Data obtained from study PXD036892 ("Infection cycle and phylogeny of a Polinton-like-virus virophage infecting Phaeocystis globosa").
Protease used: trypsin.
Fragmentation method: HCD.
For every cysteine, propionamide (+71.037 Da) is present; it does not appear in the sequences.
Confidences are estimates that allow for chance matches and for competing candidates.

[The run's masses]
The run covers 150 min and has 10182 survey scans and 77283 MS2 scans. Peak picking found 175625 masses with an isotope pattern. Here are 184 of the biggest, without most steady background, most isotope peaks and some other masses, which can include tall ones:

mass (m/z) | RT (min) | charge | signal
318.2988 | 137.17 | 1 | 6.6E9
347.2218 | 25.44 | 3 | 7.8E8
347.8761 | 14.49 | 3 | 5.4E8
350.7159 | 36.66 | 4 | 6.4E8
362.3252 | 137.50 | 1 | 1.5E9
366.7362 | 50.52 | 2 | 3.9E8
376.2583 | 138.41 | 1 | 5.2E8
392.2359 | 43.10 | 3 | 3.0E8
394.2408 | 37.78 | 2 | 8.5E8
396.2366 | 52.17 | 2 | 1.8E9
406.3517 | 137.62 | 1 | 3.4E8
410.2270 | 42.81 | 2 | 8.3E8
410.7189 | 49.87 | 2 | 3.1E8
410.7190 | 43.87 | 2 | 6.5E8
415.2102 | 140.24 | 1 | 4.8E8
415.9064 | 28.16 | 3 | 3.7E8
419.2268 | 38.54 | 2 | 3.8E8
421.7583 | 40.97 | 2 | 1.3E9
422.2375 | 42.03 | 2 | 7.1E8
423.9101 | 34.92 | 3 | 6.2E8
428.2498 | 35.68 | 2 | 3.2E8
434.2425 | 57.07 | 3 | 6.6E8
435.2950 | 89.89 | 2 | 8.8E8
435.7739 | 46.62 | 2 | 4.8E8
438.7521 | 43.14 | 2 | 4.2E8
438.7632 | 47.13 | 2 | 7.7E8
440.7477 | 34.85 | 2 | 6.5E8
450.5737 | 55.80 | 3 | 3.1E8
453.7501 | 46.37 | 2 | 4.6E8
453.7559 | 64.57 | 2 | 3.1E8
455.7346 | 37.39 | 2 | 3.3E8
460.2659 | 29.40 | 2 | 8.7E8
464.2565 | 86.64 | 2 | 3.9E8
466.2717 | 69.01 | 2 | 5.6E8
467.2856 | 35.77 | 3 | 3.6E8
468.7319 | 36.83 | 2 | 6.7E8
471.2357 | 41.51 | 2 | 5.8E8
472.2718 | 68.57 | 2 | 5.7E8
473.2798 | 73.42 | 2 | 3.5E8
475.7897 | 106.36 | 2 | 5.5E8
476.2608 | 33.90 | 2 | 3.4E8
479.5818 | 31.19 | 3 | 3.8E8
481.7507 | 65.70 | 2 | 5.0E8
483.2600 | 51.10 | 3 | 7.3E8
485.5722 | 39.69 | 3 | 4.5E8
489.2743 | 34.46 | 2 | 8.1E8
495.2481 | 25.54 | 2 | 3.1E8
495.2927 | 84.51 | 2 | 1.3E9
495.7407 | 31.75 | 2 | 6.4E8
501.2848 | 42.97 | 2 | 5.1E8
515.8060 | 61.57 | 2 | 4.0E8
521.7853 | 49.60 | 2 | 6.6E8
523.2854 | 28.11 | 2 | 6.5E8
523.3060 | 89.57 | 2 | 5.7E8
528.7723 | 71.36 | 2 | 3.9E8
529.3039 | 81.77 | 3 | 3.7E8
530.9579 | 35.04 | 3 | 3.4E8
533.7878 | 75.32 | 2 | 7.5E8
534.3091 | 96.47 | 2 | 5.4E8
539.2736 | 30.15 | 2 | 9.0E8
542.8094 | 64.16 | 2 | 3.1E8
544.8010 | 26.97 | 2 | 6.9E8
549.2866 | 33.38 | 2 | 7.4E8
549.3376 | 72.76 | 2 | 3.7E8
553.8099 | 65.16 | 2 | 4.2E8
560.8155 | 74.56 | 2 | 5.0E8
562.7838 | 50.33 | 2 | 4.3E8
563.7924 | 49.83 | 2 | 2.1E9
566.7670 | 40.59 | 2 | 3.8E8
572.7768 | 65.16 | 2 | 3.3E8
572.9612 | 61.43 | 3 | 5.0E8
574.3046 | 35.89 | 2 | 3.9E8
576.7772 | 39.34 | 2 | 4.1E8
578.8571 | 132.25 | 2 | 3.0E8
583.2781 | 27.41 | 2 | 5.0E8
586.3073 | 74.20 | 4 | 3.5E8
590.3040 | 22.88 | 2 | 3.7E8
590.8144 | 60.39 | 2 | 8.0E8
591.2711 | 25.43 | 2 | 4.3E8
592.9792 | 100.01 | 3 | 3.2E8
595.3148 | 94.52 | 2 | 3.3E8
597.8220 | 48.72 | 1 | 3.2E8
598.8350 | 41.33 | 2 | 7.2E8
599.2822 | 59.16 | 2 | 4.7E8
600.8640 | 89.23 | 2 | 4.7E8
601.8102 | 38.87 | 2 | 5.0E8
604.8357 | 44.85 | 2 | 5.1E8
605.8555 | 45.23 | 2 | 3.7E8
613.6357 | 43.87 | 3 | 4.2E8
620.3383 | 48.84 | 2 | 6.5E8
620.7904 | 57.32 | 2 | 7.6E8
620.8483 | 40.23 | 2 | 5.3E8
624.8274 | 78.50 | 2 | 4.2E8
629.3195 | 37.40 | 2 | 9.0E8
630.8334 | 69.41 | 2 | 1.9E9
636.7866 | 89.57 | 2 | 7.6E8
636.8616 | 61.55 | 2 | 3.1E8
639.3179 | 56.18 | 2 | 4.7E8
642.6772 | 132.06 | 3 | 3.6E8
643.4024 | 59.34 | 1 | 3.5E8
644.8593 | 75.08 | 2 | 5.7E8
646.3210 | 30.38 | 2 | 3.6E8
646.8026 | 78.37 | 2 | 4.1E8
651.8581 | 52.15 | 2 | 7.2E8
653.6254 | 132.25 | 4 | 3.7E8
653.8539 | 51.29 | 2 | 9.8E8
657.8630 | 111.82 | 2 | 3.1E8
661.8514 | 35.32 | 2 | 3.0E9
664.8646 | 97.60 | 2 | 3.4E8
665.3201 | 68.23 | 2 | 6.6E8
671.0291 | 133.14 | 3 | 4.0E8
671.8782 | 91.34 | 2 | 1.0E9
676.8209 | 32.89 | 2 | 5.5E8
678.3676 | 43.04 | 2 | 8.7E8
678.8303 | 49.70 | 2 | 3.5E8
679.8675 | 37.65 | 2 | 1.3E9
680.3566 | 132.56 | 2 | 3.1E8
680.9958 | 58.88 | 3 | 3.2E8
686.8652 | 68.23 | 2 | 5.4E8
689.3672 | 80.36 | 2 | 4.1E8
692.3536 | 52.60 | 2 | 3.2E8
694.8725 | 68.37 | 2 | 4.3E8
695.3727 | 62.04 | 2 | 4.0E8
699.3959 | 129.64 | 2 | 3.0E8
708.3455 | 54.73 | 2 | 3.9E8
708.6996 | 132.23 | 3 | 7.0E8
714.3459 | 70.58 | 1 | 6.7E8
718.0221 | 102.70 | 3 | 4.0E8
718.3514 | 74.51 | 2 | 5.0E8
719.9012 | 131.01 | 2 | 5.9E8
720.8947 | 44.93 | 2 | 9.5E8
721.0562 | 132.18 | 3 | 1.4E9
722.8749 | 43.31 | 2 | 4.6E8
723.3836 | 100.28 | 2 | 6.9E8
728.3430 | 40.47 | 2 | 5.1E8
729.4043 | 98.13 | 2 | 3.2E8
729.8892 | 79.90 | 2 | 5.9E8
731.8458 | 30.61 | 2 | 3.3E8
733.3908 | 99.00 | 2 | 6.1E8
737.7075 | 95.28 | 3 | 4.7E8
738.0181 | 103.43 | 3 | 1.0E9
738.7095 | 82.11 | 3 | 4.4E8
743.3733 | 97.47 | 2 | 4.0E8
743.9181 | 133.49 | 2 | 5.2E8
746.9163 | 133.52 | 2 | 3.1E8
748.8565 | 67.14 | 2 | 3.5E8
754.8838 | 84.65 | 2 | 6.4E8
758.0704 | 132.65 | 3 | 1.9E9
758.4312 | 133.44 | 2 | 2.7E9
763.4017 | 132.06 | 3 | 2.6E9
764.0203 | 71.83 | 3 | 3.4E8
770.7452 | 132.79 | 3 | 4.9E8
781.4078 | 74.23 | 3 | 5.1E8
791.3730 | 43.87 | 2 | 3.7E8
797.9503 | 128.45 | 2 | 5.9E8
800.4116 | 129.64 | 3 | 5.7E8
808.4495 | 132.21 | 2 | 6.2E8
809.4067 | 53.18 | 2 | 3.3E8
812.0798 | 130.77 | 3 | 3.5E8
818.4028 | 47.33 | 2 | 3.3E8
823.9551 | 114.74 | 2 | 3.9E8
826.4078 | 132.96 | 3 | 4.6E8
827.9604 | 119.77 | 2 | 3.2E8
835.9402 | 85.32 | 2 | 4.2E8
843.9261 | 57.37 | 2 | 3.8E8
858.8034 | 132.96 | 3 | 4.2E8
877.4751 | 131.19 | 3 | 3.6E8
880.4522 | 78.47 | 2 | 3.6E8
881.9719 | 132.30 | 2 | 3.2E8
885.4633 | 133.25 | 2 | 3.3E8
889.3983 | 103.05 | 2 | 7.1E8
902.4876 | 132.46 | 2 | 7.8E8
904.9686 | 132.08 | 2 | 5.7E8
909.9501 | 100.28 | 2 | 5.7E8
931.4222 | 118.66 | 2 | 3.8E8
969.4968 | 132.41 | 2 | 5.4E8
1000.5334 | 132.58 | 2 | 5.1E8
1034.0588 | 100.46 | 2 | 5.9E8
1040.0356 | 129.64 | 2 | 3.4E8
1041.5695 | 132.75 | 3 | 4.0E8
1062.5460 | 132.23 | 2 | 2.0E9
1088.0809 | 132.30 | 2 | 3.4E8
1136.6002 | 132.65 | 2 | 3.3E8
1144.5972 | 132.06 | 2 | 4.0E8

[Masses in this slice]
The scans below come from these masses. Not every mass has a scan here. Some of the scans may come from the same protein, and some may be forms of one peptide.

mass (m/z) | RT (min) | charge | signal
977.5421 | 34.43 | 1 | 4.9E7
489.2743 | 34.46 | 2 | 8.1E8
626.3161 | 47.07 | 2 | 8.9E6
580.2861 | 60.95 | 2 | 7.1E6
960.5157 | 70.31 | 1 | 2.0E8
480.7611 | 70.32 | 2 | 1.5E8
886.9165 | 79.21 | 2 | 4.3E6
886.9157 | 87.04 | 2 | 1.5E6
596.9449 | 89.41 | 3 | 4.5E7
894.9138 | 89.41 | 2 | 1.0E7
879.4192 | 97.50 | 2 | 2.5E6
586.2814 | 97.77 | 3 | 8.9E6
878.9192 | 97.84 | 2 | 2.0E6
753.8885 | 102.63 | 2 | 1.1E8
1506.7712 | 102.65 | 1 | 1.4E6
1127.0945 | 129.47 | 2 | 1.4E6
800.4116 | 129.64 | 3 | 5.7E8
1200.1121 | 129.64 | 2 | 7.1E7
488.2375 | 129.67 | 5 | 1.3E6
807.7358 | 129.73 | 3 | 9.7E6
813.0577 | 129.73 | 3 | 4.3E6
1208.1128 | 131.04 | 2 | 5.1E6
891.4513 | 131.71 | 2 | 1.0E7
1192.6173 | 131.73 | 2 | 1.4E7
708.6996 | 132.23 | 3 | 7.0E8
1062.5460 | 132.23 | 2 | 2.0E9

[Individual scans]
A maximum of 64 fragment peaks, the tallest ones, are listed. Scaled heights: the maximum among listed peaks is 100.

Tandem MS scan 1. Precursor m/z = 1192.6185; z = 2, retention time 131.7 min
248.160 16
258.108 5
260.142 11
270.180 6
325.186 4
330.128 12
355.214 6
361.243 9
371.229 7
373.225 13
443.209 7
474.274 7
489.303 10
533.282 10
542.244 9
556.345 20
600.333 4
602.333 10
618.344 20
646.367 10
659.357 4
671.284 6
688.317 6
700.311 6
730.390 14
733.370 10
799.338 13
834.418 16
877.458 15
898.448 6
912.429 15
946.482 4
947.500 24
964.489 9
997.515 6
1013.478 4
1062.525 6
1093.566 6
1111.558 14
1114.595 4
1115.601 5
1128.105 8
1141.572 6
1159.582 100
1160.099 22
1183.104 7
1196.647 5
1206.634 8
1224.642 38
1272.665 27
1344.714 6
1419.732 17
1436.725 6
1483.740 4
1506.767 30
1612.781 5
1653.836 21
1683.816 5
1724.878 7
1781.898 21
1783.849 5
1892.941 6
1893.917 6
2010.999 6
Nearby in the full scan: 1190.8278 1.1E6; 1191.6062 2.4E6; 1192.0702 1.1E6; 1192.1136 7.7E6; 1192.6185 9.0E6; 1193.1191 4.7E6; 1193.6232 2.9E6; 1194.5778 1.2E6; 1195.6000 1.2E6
Peak annotations: 1159.582 y10, 1224.642 b11, 1506.767 y13, 1272.665 y11, 947.500 y8, 1653.836 y14, 1781.898 y16, 618.344 y5, 1419.732 y12, 248.160 y2, 834.418 y7, 877.458 b8, 730.390 b7, 1111.558 b10, 373.225 b3, 260.142 b2, 733.370 y6, 489.303 y4, 602.333 b5, 964.489 b9, 361.243 y3, 542.244 int PDLTD, 1206.634 b11-H2O, 1724.878 y15, 474.274 b4, 1183.104 parent-H2O 2+, 2010.999 y18, 1141.572 y10-H2O, 1436.725 b13, 671.284 int PDLTDE, 1062.525 y9, 355.214 b3-H2O, 1196.647 a11, 258.108 int EQ, 659.357 b6, 946.482 b9-H2O, 600.333 y5-H2O
Peptide call: MKLTQGAFSFLPDLTDEQITK at M+1 [99%]

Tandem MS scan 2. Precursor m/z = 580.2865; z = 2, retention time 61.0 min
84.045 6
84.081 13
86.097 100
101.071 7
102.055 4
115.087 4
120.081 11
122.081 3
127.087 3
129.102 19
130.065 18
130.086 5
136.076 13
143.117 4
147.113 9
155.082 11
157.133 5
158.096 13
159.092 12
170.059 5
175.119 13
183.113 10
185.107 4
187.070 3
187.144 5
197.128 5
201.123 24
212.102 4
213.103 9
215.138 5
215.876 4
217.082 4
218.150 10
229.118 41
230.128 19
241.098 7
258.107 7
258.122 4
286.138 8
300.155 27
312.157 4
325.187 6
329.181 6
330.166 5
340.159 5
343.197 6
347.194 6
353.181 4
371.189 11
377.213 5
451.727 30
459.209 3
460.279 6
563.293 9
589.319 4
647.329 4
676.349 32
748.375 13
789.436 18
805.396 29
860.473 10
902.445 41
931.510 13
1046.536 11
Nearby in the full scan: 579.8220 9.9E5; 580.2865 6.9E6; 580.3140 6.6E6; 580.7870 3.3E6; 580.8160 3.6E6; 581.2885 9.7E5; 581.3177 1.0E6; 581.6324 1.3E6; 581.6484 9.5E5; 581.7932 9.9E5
Peak annotations: 902.445 y8, 451.727 y8 2+, 805.396 y7, 230.128 a2, 175.119 y1, 748.375 y6, 159.092 imm(W), 563.293 y4, 101.071 imm(Q), 84.045 imm(Q-NH3), 377.213 y3, 340.159 int PGGQ, 258.122 b2, 212.102 int PGG
Peptide call: WAPGGQWTTR [99%]

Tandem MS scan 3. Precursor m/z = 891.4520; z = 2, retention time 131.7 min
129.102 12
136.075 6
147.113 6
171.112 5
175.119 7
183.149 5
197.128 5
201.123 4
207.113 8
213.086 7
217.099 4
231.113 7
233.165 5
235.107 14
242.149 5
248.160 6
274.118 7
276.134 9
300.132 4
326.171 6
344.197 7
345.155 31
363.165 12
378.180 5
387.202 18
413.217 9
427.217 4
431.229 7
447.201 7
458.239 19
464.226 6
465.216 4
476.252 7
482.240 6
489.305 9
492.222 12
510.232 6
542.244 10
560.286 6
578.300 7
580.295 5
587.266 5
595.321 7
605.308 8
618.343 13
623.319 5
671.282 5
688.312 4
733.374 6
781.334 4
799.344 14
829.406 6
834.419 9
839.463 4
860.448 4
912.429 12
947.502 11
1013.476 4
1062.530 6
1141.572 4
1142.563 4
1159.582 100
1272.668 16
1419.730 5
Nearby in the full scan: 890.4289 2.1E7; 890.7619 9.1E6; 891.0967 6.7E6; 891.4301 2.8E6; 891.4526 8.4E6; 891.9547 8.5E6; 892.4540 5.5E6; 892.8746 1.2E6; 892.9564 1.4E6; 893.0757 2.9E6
Peak annotations: 1159.582 y10, 345.155 b4-H2O, 1272.668 y11, 235.107 int FS, 618.343 y5, 363.165 b4, 129.102 y1-H2O, 492.222 b5-H2O, 947.502 y8, 542.244 int PDLTD, 276.134 b3, 489.305 y4, 834.419 y7, 207.113 int FS-CO, 605.308 b6-H2O, 213.086 int PD, 595.321 a6, 733.374 y6, 482.240 a5, 510.232 b5, 1062.530 y9, 248.160 y2, 326.171 int LPD, 147.113 y1, 580.295 y10 2+, 242.149 int QI, 1419.730 y12, 623.319 b6, 1142.563 y10-NH3, 217.099 int FS-H2O, 1141.572 y10-H2O, 427.217 int PDLT
Peptide call: GAFSFLPDLTDEQITK [99%]

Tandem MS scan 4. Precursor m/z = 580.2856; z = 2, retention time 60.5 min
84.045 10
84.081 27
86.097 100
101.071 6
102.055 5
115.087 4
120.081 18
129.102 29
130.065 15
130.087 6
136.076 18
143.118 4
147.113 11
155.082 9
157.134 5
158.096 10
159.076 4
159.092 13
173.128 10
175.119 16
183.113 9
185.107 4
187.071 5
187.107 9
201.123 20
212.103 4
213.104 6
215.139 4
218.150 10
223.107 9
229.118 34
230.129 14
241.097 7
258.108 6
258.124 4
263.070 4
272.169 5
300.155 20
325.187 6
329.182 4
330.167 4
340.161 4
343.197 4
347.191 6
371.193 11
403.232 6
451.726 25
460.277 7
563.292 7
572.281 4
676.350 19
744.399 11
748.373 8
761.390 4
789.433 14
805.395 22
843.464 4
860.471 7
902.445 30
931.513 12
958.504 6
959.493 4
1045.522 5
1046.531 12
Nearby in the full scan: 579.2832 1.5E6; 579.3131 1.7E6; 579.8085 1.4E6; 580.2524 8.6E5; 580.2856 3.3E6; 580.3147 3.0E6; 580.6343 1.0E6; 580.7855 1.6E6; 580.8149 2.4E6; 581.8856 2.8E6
Same precursor as scan 2 and at about the same time. Recurring here: that scan's b2, y1, y4, y6, y7, y8 and y8 2+.
Peak annotations: 902.445 y8, 451.726 y8 2+, 805.395 y7, 175.119 y1, 230.129 a2, 159.092 imm(W), 84.045 imm(Q-NH3), 748.373 y6, 563.292 y4, 101.071 imm(Q), 258.124 b2
Peptide call: WAPGGQWTTR [99%]

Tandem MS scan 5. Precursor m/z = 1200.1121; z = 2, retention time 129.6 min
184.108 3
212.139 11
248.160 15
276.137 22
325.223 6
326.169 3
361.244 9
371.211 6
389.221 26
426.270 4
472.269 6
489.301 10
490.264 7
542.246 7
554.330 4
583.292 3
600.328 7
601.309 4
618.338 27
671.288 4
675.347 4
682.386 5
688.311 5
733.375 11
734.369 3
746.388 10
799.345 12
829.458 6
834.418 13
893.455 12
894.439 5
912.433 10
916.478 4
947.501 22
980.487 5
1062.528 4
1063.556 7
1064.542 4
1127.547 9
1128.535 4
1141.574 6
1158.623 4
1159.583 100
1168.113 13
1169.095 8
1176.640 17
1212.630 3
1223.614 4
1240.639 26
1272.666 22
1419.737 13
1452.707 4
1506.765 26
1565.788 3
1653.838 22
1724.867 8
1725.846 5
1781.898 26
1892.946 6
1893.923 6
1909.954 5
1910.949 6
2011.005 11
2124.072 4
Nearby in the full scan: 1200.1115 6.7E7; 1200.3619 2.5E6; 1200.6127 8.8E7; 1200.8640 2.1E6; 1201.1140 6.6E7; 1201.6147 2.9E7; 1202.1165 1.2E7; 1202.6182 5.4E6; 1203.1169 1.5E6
Relative to scan 3, the neutral mass is about 617.32 Da heavier. Shared peaks include that scan's y4, y6, y7, y8, y9, y10, y11 and y12. Shifted by that mass: that scan's b3 to 893.455 (b8 here), b4 to 980.487 (b9 here), b5 to 1127.547 (b10 here), b6 to 1240.639 (b11 here).
Peak annotations: 1159.583 y10, 389.221 b3, 1781.898 b16, 1506.765 y13, 1240.639 b11, 1272.666 y11, 947.501 y8, 276.137 b2, 1653.838 y14, 1176.640 b11-CH4SO, 248.160 y2, 834.418 y7, 1419.737 y12, 1168.113 parent-CH4SO 2+, 893.455 b8, 2011.005 y18, 733.375 y6, 212.139 b2-CH4SO, 489.301 y4, 746.388 b7, 1127.547 b10, 361.244 y3, 1724.867 y15, 490.264 b4, 542.246 int PDLTD, 1063.556 b10-CH4SO, 829.458 b8-CH4SO, 1910.949 y17 isotope, 325.223 b3-CH4SO, 371.211 b3-H2O, 1141.574 y10-H2O, 472.269 y4-NH3, 980.487 b9, 682.386 b7-CH4SO, 1909.954 y17, 675.347 b6, 554.330 b5-CH4SO, 2124.072 y19, 1452.707 b13, 671.288 int PDLTDE, 1223.614 b11-NH3, 426.270 b4-CH4SO, 601.309 b5-NH3, 1062.528 y9, 326.169 int LPD, 1565.788 b14
Peptide call: M[Oxidation]KLTQGAFSFLPDLTDEQITK [99%]

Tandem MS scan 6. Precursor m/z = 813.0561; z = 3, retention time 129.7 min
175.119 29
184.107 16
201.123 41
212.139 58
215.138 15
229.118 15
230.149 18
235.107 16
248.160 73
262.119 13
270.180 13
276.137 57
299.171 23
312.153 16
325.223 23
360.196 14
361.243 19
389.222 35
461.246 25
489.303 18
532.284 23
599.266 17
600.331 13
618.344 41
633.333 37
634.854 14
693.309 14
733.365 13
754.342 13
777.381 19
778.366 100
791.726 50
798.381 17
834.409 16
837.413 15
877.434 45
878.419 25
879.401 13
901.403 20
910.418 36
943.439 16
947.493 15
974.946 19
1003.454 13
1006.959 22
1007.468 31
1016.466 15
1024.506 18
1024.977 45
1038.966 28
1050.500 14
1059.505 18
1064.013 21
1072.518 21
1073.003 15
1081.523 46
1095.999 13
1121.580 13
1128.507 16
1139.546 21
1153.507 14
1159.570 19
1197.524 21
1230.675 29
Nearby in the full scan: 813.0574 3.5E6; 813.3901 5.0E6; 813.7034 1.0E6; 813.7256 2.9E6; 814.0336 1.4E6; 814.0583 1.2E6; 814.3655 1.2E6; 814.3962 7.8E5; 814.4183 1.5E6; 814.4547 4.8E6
Compared with scan 5, the neutral mass is about 37.94 Da heavier. The peaks in common include scan 5's b2, b3, y2, y3, y4, y6, y7 and y8. Shifted by that mass: that scan's y10 to 1197.524.
Peak annotations: 248.160 y2, 212.139 b2-CH4SO, 276.137 b2, 791.726 parent-CH4SO 3+, 1081.523 y19 2+, 1024.977 y18 2+, 618.344 y5, 910.418 b16 2+, 389.222 b3, 1038.966 b18 2+, 325.223 b3-CH4SO, 1072.518 y19-H2O 2+, 1197.524 y10, 901.403 b16-H2O 2+, 361.243 y3, 974.946 b17 2+, 230.149 y2-H2O, 489.303 y4, 599.266 y10 2+, 834.409 y7, 947.493 y8, 1016.466 y18-NH3 2+, 1073.003 y19-NH3 2+, 600.331 y5-H2O, 733.365 y6
Peptide call: M[Oxidation]KLTQGAFSFLPDLTDEQITK and a calcium ion in place of two protons (+37.947 Da), position not fixed by the fragments [90%]

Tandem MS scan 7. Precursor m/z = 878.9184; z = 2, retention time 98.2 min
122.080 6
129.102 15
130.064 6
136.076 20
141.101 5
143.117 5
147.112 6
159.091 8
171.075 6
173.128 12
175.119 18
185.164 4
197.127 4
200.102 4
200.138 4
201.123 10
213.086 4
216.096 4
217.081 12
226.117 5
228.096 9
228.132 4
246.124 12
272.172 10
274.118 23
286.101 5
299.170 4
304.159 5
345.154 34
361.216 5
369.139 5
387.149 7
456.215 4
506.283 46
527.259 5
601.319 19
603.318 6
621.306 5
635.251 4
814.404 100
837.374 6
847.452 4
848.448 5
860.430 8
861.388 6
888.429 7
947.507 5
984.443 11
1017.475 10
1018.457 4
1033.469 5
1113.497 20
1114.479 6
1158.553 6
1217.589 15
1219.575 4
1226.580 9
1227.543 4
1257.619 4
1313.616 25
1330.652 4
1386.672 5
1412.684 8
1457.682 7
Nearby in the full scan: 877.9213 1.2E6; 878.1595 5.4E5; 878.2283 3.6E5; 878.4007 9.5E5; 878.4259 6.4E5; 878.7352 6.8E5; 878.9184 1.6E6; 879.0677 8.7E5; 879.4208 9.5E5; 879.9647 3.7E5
Peak annotations: 506.283 y4, 345.154 b3, 1313.616 y11, 274.118 b2, 1113.497 y9, 175.119 y1, 246.124 a2, 984.443 y8, 272.172 y2, 1226.580 y10, 159.091 imm(W), 1412.684 y12, 837.374 y7, 621.306 y5
Peptide call: SWAVSIEFTDDPHPR [99%]

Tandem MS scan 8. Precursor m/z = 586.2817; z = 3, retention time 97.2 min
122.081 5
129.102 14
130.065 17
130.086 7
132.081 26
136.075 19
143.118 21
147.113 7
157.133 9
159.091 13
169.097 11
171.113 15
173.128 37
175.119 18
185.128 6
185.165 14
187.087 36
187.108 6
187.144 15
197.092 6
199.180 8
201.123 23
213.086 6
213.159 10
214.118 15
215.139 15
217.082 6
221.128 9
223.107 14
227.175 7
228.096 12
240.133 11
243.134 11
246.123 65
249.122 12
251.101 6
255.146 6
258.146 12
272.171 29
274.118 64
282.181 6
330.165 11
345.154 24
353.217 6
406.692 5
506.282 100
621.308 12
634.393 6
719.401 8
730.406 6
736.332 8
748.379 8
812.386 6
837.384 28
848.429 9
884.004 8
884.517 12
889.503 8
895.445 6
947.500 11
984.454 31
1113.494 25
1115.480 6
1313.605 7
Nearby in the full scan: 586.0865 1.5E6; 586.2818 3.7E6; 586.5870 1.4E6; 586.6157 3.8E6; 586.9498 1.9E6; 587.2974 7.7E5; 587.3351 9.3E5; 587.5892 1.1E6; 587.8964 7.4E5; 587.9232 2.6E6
Same neutral mass as scan 7, in a different charge state. Shared peaks include scan 7's y1, y2, y4, y5, y7, y8, y9 and y11.
Peak annotations: 506.282 y4, 246.123 a2, 274.118 b2, 173.128 int SI-CO, 984.454 y8, 272.171 y2, 837.384 y7, 1113.494 y9, 345.154 b3, 201.123 int SI, 143.118 int AV-CO, 175.119 y1, 215.139 int IE-CO, 171.113 int AV, 159.091 imm(W), 621.308 y5, 258.146 int AVS, 249.122 int FT, 330.165 int SIE, 169.097 int VS-H2O, 243.134 int IE, 240.133 int AVS-H2O, 221.128 int FT-CO, 736.332 y6, 1313.605 y11, 187.108 int VS, 217.082 int TD, 213.086 int DP, 255.146 y2-NH3
Peptide call: SWAVSIEFTDDPHPR [99%]

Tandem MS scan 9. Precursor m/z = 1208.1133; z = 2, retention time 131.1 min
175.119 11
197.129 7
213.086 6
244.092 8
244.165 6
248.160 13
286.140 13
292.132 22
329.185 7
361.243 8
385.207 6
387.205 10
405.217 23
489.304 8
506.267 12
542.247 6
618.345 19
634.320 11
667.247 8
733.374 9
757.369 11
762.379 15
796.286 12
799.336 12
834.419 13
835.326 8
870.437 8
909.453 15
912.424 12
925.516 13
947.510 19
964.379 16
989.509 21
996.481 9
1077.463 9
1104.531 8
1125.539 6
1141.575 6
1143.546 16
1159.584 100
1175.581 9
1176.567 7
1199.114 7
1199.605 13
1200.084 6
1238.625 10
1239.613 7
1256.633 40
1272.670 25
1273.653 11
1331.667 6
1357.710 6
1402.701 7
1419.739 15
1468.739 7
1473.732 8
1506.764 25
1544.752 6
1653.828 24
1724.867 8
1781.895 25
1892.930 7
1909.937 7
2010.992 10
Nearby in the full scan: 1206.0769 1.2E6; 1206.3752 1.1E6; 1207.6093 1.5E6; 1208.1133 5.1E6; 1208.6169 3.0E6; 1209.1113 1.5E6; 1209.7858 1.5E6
Against scan 5, the neutral mass is about 16.00 Da heavier. The peaks in common include that scan's y10, y11, y12, y13, y14, y15, y17 and y18. Moved by the same mass: that scan's b2 to 292.132, b3 to 405.217, b4 to 506.267, b7 to 762.379, b8 to 909.453.
Peak annotations: 1159.584 y10, 1256.633 b11, 1272.670 y11, 1506.764 y13, 1781.895 y16, 1653.828 y14, 405.217 b3, 292.132 b2, 618.345 y5, 947.510 y8, 1143.546 b10, 1419.739 y12, 762.379 b7, 909.453 b8, 1199.605 parent-NH3 2+, 248.160 y2, 834.419 y7, 506.267 b4, 634.320 b5, 1238.625 b11-H2O, 387.205 b3-H2O, 2010.992 y18, 996.481 b9, 733.374 y6, 489.304 y4, 361.243 y3, 1724.867 y15, 1239.613 b11-NH3, 1402.701 y12-NH3, 1199.114 parent-H2O 2+, 1892.930 y17-NH3, 1909.937 y17, 1141.575 y10-H2O, 1125.539 b10-H2O, 213.086 int PD, 542.247 int PDLTD
Peptide call: M[Dioxidation]KLTQGAFSFLPDLTDEQITK [85%]

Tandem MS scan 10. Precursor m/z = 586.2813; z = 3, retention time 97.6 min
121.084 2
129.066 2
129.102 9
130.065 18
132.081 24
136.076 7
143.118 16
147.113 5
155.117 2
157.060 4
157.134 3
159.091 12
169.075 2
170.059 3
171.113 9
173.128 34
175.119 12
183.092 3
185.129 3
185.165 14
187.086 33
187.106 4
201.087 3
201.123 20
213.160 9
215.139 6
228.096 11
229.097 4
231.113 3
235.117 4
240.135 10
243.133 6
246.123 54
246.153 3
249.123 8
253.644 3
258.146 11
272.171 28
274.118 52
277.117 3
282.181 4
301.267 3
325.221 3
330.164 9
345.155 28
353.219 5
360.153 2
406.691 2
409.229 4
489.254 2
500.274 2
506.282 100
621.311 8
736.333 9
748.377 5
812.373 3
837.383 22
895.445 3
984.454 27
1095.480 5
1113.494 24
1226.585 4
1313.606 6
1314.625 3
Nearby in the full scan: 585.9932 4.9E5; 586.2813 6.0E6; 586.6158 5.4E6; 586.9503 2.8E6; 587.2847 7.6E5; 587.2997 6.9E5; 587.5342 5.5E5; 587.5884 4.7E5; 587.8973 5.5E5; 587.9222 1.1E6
Same neutral mass as scan 7, in a different charge state. Shared peaks include that scan's y2, y4, y5, y7, y8, y9, y10 and y11.
Peak annotations: 506.282 y4, 246.123 a2, 274.118 b2, 173.128 int SI-CO, 272.171 y2, 345.155 b3, 984.454 y8, 1113.494 y9, 837.383 y7, 201.123 int SI, 143.118 int AV-CO, 159.091 imm(W), 175.119 y1, 258.146 int AVS, 240.135 int AVS-H2O, 736.333 y6, 171.113 int AV, 330.164 int SIE, 621.311 y5, 249.123 int FT, 243.133 int IE, 1313.606 y11, 215.139 int IE-CO, 1095.480 y9-H2O, 235.117 int PH, 187.106 int VS, 409.229 y3, 1226.585 y10, 253.644 y4 2+, 277.117 int EF, 231.113 int FT-H2O, 489.254 y4-NH3
Peptide call: SWAVSIEFTDDPHPR [99%]

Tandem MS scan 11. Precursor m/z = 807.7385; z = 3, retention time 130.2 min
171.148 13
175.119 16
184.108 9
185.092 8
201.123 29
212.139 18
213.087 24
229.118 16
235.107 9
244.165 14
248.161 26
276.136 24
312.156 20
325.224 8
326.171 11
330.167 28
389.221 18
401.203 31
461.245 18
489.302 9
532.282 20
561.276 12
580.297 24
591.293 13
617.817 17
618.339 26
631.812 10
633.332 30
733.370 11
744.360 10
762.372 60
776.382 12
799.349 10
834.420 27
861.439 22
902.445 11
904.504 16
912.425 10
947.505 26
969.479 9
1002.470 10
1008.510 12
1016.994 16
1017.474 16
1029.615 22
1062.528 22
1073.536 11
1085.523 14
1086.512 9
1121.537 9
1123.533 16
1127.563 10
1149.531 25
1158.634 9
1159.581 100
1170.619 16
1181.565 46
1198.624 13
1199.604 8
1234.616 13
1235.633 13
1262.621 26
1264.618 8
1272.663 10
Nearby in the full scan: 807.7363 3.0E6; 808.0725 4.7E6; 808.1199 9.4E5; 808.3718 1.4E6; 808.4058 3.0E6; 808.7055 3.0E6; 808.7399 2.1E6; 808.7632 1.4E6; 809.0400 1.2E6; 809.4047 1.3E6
Peak annotations: none
Peptide call: unknown

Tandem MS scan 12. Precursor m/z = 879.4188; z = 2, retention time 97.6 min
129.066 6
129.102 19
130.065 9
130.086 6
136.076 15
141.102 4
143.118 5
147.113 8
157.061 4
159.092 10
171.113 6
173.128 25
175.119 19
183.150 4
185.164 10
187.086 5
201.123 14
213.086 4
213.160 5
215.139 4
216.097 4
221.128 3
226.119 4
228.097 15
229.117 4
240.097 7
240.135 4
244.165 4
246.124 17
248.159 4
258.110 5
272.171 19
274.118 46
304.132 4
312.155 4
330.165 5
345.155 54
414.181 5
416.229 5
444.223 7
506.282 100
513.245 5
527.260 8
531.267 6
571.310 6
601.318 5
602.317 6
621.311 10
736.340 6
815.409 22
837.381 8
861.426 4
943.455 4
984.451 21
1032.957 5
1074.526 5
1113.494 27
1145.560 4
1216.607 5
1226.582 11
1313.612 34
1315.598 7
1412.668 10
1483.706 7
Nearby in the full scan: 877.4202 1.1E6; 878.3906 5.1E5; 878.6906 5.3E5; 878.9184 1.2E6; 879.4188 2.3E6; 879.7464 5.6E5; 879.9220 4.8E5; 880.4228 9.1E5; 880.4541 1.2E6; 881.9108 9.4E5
Peak annotations: 506.282 y4, 345.155 b3, 274.118 b2, 1313.612 y11, 1113.494 y9, 173.128 int SI-CO, 984.451 y8, 272.171 y2, 175.119 y1, 246.124 a2, 201.123 int SI, 1226.582 y10, 1412.668 y12, 159.092 imm(W), 621.311 y5, 837.381 y7, 444.223 b4, 1483.706 y13, 171.113 int AV, 736.340 y6, 330.165 int SIE, 143.118 int AV-CO, 416.229 a4, 513.245 b5-H2O, 213.086 int DP, 312.155 int SIE-H2O
Peptide call: SWAVSIEFTDDPHPR at M+1 [99%]

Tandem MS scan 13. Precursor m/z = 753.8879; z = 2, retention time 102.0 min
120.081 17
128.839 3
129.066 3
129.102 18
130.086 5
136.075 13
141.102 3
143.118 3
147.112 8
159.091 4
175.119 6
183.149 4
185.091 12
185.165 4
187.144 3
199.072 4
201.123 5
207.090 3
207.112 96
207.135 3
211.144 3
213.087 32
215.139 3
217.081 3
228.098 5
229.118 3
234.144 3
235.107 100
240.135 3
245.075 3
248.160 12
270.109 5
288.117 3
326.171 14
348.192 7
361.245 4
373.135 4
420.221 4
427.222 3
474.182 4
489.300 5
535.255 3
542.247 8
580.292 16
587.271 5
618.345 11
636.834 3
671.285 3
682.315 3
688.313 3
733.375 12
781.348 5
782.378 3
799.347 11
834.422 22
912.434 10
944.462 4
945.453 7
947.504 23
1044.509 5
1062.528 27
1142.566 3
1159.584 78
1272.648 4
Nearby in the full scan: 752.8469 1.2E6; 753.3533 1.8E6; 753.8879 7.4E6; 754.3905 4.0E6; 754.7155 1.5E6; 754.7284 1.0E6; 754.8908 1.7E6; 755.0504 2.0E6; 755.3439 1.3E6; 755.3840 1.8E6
Compared with scan 3, the neutral mass is about 275.13 Da lighter. Shared peaks include scan 3's y5, y6, y7, y8, y9, y10, y10 2+ and y11. Moved by the same mass: that scan's b5 to 235.107 (b2 here), b6 to 348.192 (b3 here).
Peak annotations: 235.107 b2, 207.112 a2, 1159.584 y10, 213.087 int PD, 1062.528 y9, 947.504 y8, 834.422 y7, 129.102 y1-H2O, 120.081 imm(F), 580.292 y10 2+, 326.171 int LPD, 185.091 int PD-CO, 248.160 y2, 733.375 y6, 618.345 y5, 542.247 int PDLTD, 147.112 y1, 348.192 b3, 201.123 int DL-CO, 130.086 y1-NH3, 489.300 y4, 1044.509 y9-H2O, 361.245 y3, 183.149 int LP-CO, 1272.648 y11, 199.072 int TD-H2O, 373.135 int DEQ, 474.182 int TDEQ, 211.144 int LP, 671.285 int PDLTDE, 217.081 int TD, 229.118 int DL, 1142.566 y10-NH3, 187.144 int LT-CO, 215.139 int LT, 245.075 int DE, 636.834 y11 2+
Peptide call: SFLPDLTDEQITK [99%]

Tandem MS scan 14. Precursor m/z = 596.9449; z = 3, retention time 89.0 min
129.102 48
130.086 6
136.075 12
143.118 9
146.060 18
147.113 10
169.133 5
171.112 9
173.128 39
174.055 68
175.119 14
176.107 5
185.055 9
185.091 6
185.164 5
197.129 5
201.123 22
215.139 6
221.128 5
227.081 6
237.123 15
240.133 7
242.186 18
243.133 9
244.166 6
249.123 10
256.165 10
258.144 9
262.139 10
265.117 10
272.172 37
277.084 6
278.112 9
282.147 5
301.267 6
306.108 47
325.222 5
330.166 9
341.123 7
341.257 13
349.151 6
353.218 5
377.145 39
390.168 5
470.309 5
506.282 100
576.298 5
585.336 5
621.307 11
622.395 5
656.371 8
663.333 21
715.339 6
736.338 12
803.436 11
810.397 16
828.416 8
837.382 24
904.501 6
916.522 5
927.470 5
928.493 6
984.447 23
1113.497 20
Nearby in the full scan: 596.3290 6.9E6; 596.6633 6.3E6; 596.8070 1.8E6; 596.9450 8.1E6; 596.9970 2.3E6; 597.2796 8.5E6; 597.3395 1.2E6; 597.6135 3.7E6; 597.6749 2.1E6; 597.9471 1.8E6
Compared with scan 8, the neutral mass is about 31.99 Da heavier. Recurring here: that scan's y1, y2, y4, y5, y6, y7, y8 and y9. Shifted by that mass: that scan's b2 to 306.108, b3 to 377.145.
Peak annotations: 506.282 y4, 306.108 b2, 377.145 b3, 272.172 y2, 837.382 y7, 984.447 y8, 1113.497 y9, 175.119 y1, 736.338 y6, 621.307 y5, 278.112 a2, 258.144 int AVS, 330.166 int SIE, 240.133 int AVS-H2O, 349.151 a3
Peptide call: SW[Dioxidation]AVSIEFTDDPHPR [90%]

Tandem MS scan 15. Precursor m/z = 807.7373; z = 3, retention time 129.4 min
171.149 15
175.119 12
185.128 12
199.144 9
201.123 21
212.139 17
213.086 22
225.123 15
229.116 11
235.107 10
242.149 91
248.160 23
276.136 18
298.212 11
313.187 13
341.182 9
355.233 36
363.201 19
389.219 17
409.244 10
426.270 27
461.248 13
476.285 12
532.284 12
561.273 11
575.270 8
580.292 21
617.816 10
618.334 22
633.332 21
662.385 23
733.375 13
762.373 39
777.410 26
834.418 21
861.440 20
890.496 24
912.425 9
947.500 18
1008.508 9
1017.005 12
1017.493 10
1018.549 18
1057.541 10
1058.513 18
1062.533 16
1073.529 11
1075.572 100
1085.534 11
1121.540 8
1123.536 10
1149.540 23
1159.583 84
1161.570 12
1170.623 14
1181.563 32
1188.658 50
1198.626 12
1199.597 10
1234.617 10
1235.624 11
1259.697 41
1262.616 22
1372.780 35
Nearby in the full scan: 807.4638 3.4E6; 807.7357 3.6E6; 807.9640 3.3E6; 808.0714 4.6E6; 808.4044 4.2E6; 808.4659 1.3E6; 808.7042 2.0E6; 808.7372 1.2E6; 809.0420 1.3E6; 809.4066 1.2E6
Peak annotations: none
Peptide call: unidentified

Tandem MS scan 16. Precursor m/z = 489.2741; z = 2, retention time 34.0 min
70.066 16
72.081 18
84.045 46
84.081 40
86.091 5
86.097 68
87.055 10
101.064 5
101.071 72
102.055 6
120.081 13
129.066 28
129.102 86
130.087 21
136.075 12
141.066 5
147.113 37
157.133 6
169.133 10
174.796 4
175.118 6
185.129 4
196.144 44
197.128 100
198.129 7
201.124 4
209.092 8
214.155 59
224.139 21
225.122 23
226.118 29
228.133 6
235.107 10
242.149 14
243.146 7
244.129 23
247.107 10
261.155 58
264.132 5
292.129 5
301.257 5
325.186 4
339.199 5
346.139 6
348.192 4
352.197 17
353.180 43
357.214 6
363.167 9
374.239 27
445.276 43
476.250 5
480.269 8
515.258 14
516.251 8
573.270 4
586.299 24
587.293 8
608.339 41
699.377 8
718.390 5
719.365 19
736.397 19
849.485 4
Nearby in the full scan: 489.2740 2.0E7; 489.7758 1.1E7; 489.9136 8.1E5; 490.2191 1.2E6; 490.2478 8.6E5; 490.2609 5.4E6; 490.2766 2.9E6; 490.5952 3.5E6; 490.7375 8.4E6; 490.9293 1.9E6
Peak annotations: 129.102 y1-H2O, 101.071 a1, 86.097 imm(L/I), 214.155 a2, 261.155 y2, 84.045 imm(Q-NH3), 445.276 y4, 353.180 b3-NH3, 608.339 y5, 84.081 imm(K-NH3), 147.113 y1, 374.239 y3, 586.299 b5-H2O, 225.122 b2-NH3, 244.129 y2-NH3, 130.087 y1-NH3, 224.139 b2-H2O, 719.365 y6-NH3, 736.397 y6, 352.197 b3-H2O, 242.149 b2, 515.258 b4-H2O, 136.075 imm(Y), 235.107 int YA, 87.055 imm(N), 363.167 int QYA, 699.377 b6-H2O, 480.269 parent-H2O 2+, 243.146 y2-H2O, 157.133 int AL-CO, 228.133 int LN, 357.214 y3-NH3, 292.129 int QY, 476.250 int IQYA, 264.132 int QY-CO, 348.192 int YAL, 185.129 int AL, 849.485 y7
Peptide call: QIQYALNK [99%]

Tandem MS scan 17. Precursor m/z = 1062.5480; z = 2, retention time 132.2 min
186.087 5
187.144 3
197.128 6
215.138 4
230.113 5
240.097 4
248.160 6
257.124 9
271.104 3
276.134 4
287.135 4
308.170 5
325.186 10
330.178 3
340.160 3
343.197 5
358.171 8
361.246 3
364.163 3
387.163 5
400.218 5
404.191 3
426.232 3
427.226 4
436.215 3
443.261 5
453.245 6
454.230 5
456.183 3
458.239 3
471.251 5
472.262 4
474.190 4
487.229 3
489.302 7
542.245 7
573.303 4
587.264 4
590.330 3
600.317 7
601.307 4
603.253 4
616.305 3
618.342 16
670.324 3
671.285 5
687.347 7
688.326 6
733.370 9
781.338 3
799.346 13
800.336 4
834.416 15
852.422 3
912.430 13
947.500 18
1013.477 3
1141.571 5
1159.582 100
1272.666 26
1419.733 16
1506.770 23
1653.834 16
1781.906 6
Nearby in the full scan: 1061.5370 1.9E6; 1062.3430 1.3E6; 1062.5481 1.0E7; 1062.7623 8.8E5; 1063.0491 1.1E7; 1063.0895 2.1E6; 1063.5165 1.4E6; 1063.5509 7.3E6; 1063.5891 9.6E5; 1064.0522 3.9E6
Against scan 3, the neutral mass is about 342.19 Da heavier. Shared peaks include that scan's y4, y5, y6, y7, y8, y10, y11 and y12. Moved by the same mass: scan 3's b5 to 852.422 (b8 here).
Peak annotations: 1159.582 y10, 1272.666 y11, 947.500 y8, 1653.834 y14, 1419.733 y12, 618.342 y5, 834.416 y7, 325.186 b3-H2O, 733.370 y6, 257.124 int QGA, 358.171 int TQGA, 542.245 int PDLTD, 489.302 y4, 687.347 b7-H2O, 600.317 b6-H2O, 248.160 y2, 688.326 b7-NH3, 197.128 b2-H2O, 1781.906 y16, 453.245 b5-H2O, 230.113 int TQ, 471.251 b5, 343.197 b3, 443.261 a5, 186.087 int QG, 1141.571 y10-H2O, 400.218 b4, 671.285 int PDLTDE, 454.230 b5-NH3, 215.138 b2, 287.135 int TQG, 276.134 int GAF, 361.246 y3, 187.144 a2, 852.422 b8, 404.191 int QGAF
Peptide call: LTQGAFSFLPDLTDEQITK [99%]

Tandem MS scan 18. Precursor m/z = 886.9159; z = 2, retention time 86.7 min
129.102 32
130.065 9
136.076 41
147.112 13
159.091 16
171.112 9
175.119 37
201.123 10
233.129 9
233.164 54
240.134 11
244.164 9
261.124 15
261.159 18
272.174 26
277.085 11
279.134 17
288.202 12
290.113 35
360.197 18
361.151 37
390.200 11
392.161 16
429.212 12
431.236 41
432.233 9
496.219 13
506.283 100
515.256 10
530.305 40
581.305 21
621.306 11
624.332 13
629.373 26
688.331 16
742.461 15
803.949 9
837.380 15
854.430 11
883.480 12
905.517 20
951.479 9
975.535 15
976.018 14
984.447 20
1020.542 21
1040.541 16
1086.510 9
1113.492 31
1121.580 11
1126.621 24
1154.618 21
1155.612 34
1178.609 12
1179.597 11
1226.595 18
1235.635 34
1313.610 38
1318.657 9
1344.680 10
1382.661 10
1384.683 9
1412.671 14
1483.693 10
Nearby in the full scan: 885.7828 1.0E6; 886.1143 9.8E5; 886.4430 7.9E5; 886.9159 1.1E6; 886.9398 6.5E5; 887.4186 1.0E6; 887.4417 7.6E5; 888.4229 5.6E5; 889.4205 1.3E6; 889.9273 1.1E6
Against scan 8, this peptide measures about 15.99 Da heavier. Shared peaks include that scan's y1, y2, y4, y5, y7, y8, y9 and y11. Shifted by that mass: that scan's b2 to 290.113, b3 to 361.151.
Peak annotations: 506.283 y4, 1313.610 y11, 361.151 b3, 175.119 y1, 290.113 b2, 1113.492 y9, 272.174 y2, 984.447 y8, 1226.595 y10, 159.091 imm(W), 837.380 y7, 1412.671 y12, 621.306 y5, 390.200 int IEF, 1483.693 y13
Peptide call: SW[Oxidation]AVSIEFTDDPHPR [75%]

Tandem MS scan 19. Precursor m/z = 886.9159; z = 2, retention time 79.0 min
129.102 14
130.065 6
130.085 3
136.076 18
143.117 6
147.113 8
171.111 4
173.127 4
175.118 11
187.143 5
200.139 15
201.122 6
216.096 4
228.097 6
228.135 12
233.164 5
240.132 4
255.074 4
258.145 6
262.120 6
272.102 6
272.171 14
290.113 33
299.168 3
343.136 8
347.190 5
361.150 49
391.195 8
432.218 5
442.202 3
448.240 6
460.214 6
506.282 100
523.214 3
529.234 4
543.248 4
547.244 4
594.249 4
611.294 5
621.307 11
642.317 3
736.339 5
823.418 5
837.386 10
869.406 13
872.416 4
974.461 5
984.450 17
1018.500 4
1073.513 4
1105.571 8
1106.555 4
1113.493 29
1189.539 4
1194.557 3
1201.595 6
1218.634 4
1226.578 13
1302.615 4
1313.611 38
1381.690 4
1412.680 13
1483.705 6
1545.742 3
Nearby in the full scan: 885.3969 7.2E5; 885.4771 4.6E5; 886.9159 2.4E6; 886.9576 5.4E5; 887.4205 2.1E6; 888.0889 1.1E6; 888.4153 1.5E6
Against scan 8, the neutral mass is about 15.99 Da heavier. Recurring here: scan 8's y2, y4, y5, y6, y7, y8, y9 and y11. Shifted by that mass: scan 8's b2 to 290.113, b3 to 361.150.
Peak annotations: 506.282 y4, 361.150 b3, 1313.611 y11, 290.113 b2, 1113.493 y9, 984.450 y8, 272.171 y2, 1412.680 y12, 1226.578 y10, 621.307 y5, 175.118 y1, 837.386 y7, 343.136 b3-H2O, 1483.705 y13, 460.214 b4, 262.120 a2, 201.122 int SI, 143.117 int AV-CO, 258.145 int AVS, 272.102 b2-H2O, 736.339 y6, 173.127 int SI-CO, 547.244 b5, 171.111 int AV, 240.132 int AVS-H2O, 529.234 b5-H2O, 442.202 b4-H2O, 642.317 b6-H2O
Peptide call: SW[Oxidation]AVSIEFTDDPHPR [75%]

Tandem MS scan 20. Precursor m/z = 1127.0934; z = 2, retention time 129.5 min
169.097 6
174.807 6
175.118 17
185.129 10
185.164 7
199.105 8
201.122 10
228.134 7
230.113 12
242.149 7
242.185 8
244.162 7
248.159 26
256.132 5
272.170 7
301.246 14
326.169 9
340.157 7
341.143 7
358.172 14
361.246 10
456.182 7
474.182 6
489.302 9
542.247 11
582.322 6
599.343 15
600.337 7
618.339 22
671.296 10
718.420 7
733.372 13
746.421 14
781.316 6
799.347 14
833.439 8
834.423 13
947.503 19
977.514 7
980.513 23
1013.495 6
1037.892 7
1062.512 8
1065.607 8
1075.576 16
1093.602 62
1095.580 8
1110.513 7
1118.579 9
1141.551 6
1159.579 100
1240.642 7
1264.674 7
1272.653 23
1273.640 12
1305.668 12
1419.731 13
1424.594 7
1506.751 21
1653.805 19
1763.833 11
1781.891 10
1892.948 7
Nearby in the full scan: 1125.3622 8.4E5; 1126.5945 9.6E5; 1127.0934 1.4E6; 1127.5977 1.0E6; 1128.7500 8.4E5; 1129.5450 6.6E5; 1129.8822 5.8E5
Peak annotations: 1159.579 y10, 1093.602 b10, 248.159 y2, 1272.653 y11, 980.513 b9, 618.339 y5, 1506.751 y13, 1653.805 y14, 947.503 y8, 1075.576 b10-H2O, 599.343 b6, 746.421 b7, 358.172 int TQGA, 1419.731 y12, 834.423 y7, 733.372 y6, 1305.668 b12, 230.113 int TQ, 542.247 int PDLTD, 1781.891 y16, 361.246 y3, 489.302 y4, 326.169 int LPD, 1065.607 a10, 242.185 b2, 833.439 b8, 1062.512 y9, 600.337 y5-H2O, 1892.948 y17-NH3, 242.149 int QI, 718.420 a7, 582.322 b6-NH3, 1141.551 y10-H2O, 474.182 int TDEQ
Peptide call: KLTQGAFSFLPDLTDEQITK at M+1 [99%]

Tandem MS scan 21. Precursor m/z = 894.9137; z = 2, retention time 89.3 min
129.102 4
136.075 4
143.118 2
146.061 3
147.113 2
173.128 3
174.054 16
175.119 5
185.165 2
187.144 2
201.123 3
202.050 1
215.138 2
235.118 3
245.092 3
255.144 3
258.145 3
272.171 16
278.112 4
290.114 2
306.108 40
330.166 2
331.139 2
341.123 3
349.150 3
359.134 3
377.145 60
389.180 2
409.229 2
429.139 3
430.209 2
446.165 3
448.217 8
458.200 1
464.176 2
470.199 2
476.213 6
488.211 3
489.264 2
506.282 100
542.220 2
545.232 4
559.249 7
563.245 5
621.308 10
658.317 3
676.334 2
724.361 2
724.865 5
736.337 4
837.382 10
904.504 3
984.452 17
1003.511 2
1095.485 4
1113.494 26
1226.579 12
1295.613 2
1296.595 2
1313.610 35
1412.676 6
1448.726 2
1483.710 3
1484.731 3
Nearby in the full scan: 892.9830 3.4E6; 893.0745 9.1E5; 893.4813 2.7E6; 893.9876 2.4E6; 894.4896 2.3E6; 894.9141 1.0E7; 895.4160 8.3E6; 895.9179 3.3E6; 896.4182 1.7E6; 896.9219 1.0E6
The same neutral mass as scan 14, in a different charge state and at about the same time. Recurring here: that scan's y1, y2, y4, y5, y6, y7, y8 and y9.
Peak annotations: 506.282 y4, 377.145 b3, 306.108 b2, 1313.610 y11, 1113.494 y9, 984.452 y8, 272.171 y2, 1226.579 y10, 621.308 y5, 837.382 y7, 448.217 a4, 476.213 b4, 1412.676 y12, 175.119 y1, 563.245 b5, 545.232 b5-H2O, 736.337 y6, 1095.485 y9-H2O, 278.112 a2, 1483.710 y13, 173.128 int SI-CO, 349.150 a3, 255.144 y2-NH3, 359.134 b3-H2O, 258.145 int AVS, 658.317 b6-H2O, 235.118 int PH, 201.123 int SI, 290.114 int W[Dioxidation]A, 330.166 int SIE, 676.334 b6, 409.229 y3, 389.180 int W[Dioxidation]AV, 458.200 b4-H2O
Peptide call: SW[Dioxidation]AVSIEFTDDPHPR [90%]

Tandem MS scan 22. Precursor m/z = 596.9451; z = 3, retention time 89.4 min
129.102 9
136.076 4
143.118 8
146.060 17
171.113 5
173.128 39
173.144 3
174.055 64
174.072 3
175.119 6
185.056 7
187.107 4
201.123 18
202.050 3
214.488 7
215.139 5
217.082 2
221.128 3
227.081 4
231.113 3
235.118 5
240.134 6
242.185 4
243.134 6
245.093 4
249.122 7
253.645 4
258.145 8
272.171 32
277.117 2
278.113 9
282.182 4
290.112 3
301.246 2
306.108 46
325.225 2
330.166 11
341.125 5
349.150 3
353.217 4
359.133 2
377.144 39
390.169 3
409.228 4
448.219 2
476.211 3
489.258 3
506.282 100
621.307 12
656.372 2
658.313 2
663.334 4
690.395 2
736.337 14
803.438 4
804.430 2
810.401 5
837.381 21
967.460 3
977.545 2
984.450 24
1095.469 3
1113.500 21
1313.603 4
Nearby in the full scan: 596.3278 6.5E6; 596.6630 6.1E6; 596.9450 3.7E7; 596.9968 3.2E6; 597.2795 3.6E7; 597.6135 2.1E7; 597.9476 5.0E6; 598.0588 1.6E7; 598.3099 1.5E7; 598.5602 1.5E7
Same precursor as scan 14 and at about the same time. Shared peaks include that scan's y1, y2, y4, y5, y6, y7, y8 and y9.
Peak annotations: 506.282 y4, 306.108 b2, 173.128 int SI-CO, 377.144 b3, 272.171 y2, 984.450 y8, 1113.500 y9, 837.381 y7, 201.123 int SI, 736.337 y6, 621.307 y5, 330.166 int SIE, 278.113 a2, 258.145 int AVS, 143.118 int AV-CO, 249.122 int FT, 243.134 int IE, 240.134 int AVS-H2O, 175.119 y1, 171.113 int AV, 235.118 int PH, 215.139 int IE-CO, 1313.603 y11, 409.228 y3, 187.107 int VS, 253.645 y4 2+, 349.150 a3, 221.128 int FT-CO, 1095.469 y9-H2O, 231.113 int FT-H2O, 476.211 b4, 290.112 int W[Dioxidation]A, 489.258 y4-NH3, 359.133 b3-H2O, 448.219 a4, 277.117 int EF, 217.082 int TD, 658.313 b6-H2O
Peptide call: SW[Dioxidation]AVSIEFTDDPHPR [90%]

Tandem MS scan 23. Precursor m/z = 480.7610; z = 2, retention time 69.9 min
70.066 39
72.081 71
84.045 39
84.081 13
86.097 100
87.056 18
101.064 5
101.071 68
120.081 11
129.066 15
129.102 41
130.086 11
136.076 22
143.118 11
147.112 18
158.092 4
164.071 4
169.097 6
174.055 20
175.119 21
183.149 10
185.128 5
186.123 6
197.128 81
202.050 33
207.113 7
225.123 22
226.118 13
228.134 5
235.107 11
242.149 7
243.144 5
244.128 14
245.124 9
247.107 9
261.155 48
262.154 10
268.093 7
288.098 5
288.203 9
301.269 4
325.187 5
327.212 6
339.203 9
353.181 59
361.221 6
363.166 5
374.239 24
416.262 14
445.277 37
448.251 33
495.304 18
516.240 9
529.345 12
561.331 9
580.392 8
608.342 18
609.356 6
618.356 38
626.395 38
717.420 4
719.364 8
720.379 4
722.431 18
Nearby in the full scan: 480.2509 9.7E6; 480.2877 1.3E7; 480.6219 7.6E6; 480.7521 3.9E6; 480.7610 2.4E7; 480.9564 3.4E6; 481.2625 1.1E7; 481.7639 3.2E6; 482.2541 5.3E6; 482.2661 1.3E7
Compared with scan 16, the neutral mass is about 17.03 Da lighter. Shared peaks include scan 16's y1, y2, y3, y4 and y5. Shifted by that mass: that scan's b2 to 225.123.
Peak annotations: 86.097 imm(L/I), 197.128 a2, 101.071 imm(Q), 353.181 b3, 261.155 y2, 129.102 y1-H2O, 84.045 a1, 445.277 y4, 374.239 y3, 225.123 b2, 136.076 imm(Y), 147.112 y1, 87.056 imm(N), 608.342 y5, 244.128 y2-NH3, 84.081 imm(K-NH3), 235.107 int YA, 130.086 y1-NH3, 516.240 b4, 719.364 y6-NH3, 207.113 b2-H2O, 242.149 int IQ, 228.134 int LN, 325.187 a3, 363.166 int QYA, 185.128 int AL, 243.144 y2-H2O
Peptide call: [Gln->pyro-Glu]-QIQYALNK [99%]

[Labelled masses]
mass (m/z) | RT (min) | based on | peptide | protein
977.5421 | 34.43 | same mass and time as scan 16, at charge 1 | QIQYALNK | rbcS
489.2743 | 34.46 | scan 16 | QIQYALNK | rbcS
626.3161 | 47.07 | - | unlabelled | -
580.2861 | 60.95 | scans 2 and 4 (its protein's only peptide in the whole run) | WAPGGQWTTR | Uncharacterized protein (A0A7S0F525) (rests on one peptide)
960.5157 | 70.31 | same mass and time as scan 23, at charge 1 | [Gln->pyro-Glu]-QIQYALNK | rbcS
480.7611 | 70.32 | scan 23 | [Gln->pyro-Glu]-QIQYALNK | rbcS
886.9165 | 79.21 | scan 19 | SW[Oxidation]AVSIEFTDDPHPR (uncertain) | rbcS, if the peptide is right
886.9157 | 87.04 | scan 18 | SW[Oxidation]AVSIEFTDDPHPR (uncertain) | rbcS, if the peptide is right
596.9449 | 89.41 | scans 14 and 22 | SW[Dioxidation]AVSIEFTDDPHPR | rbcS
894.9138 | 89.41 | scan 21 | SW[Dioxidation]AVSIEFTDDPHPR | rbcS
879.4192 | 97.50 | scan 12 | SWAVSIEFTDDPHPR at M+1 | rbcS
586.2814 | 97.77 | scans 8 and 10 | SWAVSIEFTDDPHPR | rbcS
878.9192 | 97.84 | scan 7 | SWAVSIEFTDDPHPR | rbcS
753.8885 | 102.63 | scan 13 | SFLPDLTDEQITK | rbcS
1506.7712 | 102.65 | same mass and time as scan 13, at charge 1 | SFLPDLTDEQITK | rbcS
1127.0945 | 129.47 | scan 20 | KLTQGAFSFLPDLTDEQITK at M+1 | rbcS
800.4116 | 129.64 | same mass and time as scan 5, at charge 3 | M[Oxidation]KLTQGAFSFLPDLTDEQITK | rbcS
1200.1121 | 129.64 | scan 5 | M[Oxidation]KLTQGAFSFLPDLTDEQITK | rbcS
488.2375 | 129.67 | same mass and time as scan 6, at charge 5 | M[Oxidation]KLTQGAFSFLPDLTDEQITK with a calcium ion in place of two protons (+37.947 Da); the site is not settled | rbcS
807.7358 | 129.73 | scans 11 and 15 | unlabelled | -
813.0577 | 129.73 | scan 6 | M[Oxidation]KLTQGAFSFLPDLTDEQITK + a calcium ion in place of two protons (+37.947 Da) (site open) | rbcS
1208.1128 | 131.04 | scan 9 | M[Dioxidation]KLTQGAFSFLPDLTDEQITK | rbcS
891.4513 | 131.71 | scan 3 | GAFSFLPDLTDEQITK | rbcS
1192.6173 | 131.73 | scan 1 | MKLTQGAFSFLPDLTDEQITK at M+1 | rbcS
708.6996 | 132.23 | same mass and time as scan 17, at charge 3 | LTQGAFSFLPDLTDEQITK | rbcS
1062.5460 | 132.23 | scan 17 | LTQGAFSFLPDLTDEQITK | rbcS

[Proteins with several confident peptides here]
- Scans 1, 3, 5, 6, 7, 8, 9, 10, 12, 13, 14, 16, 17, 20, 21, 22 and 23: 7 peptides of Multifunctional fusion protein (rbcS, G9FID9, Phaeocystis antarctica). These scans cover residues 1-44 of its 139 residues. Scans 18 and 19 may belong here too.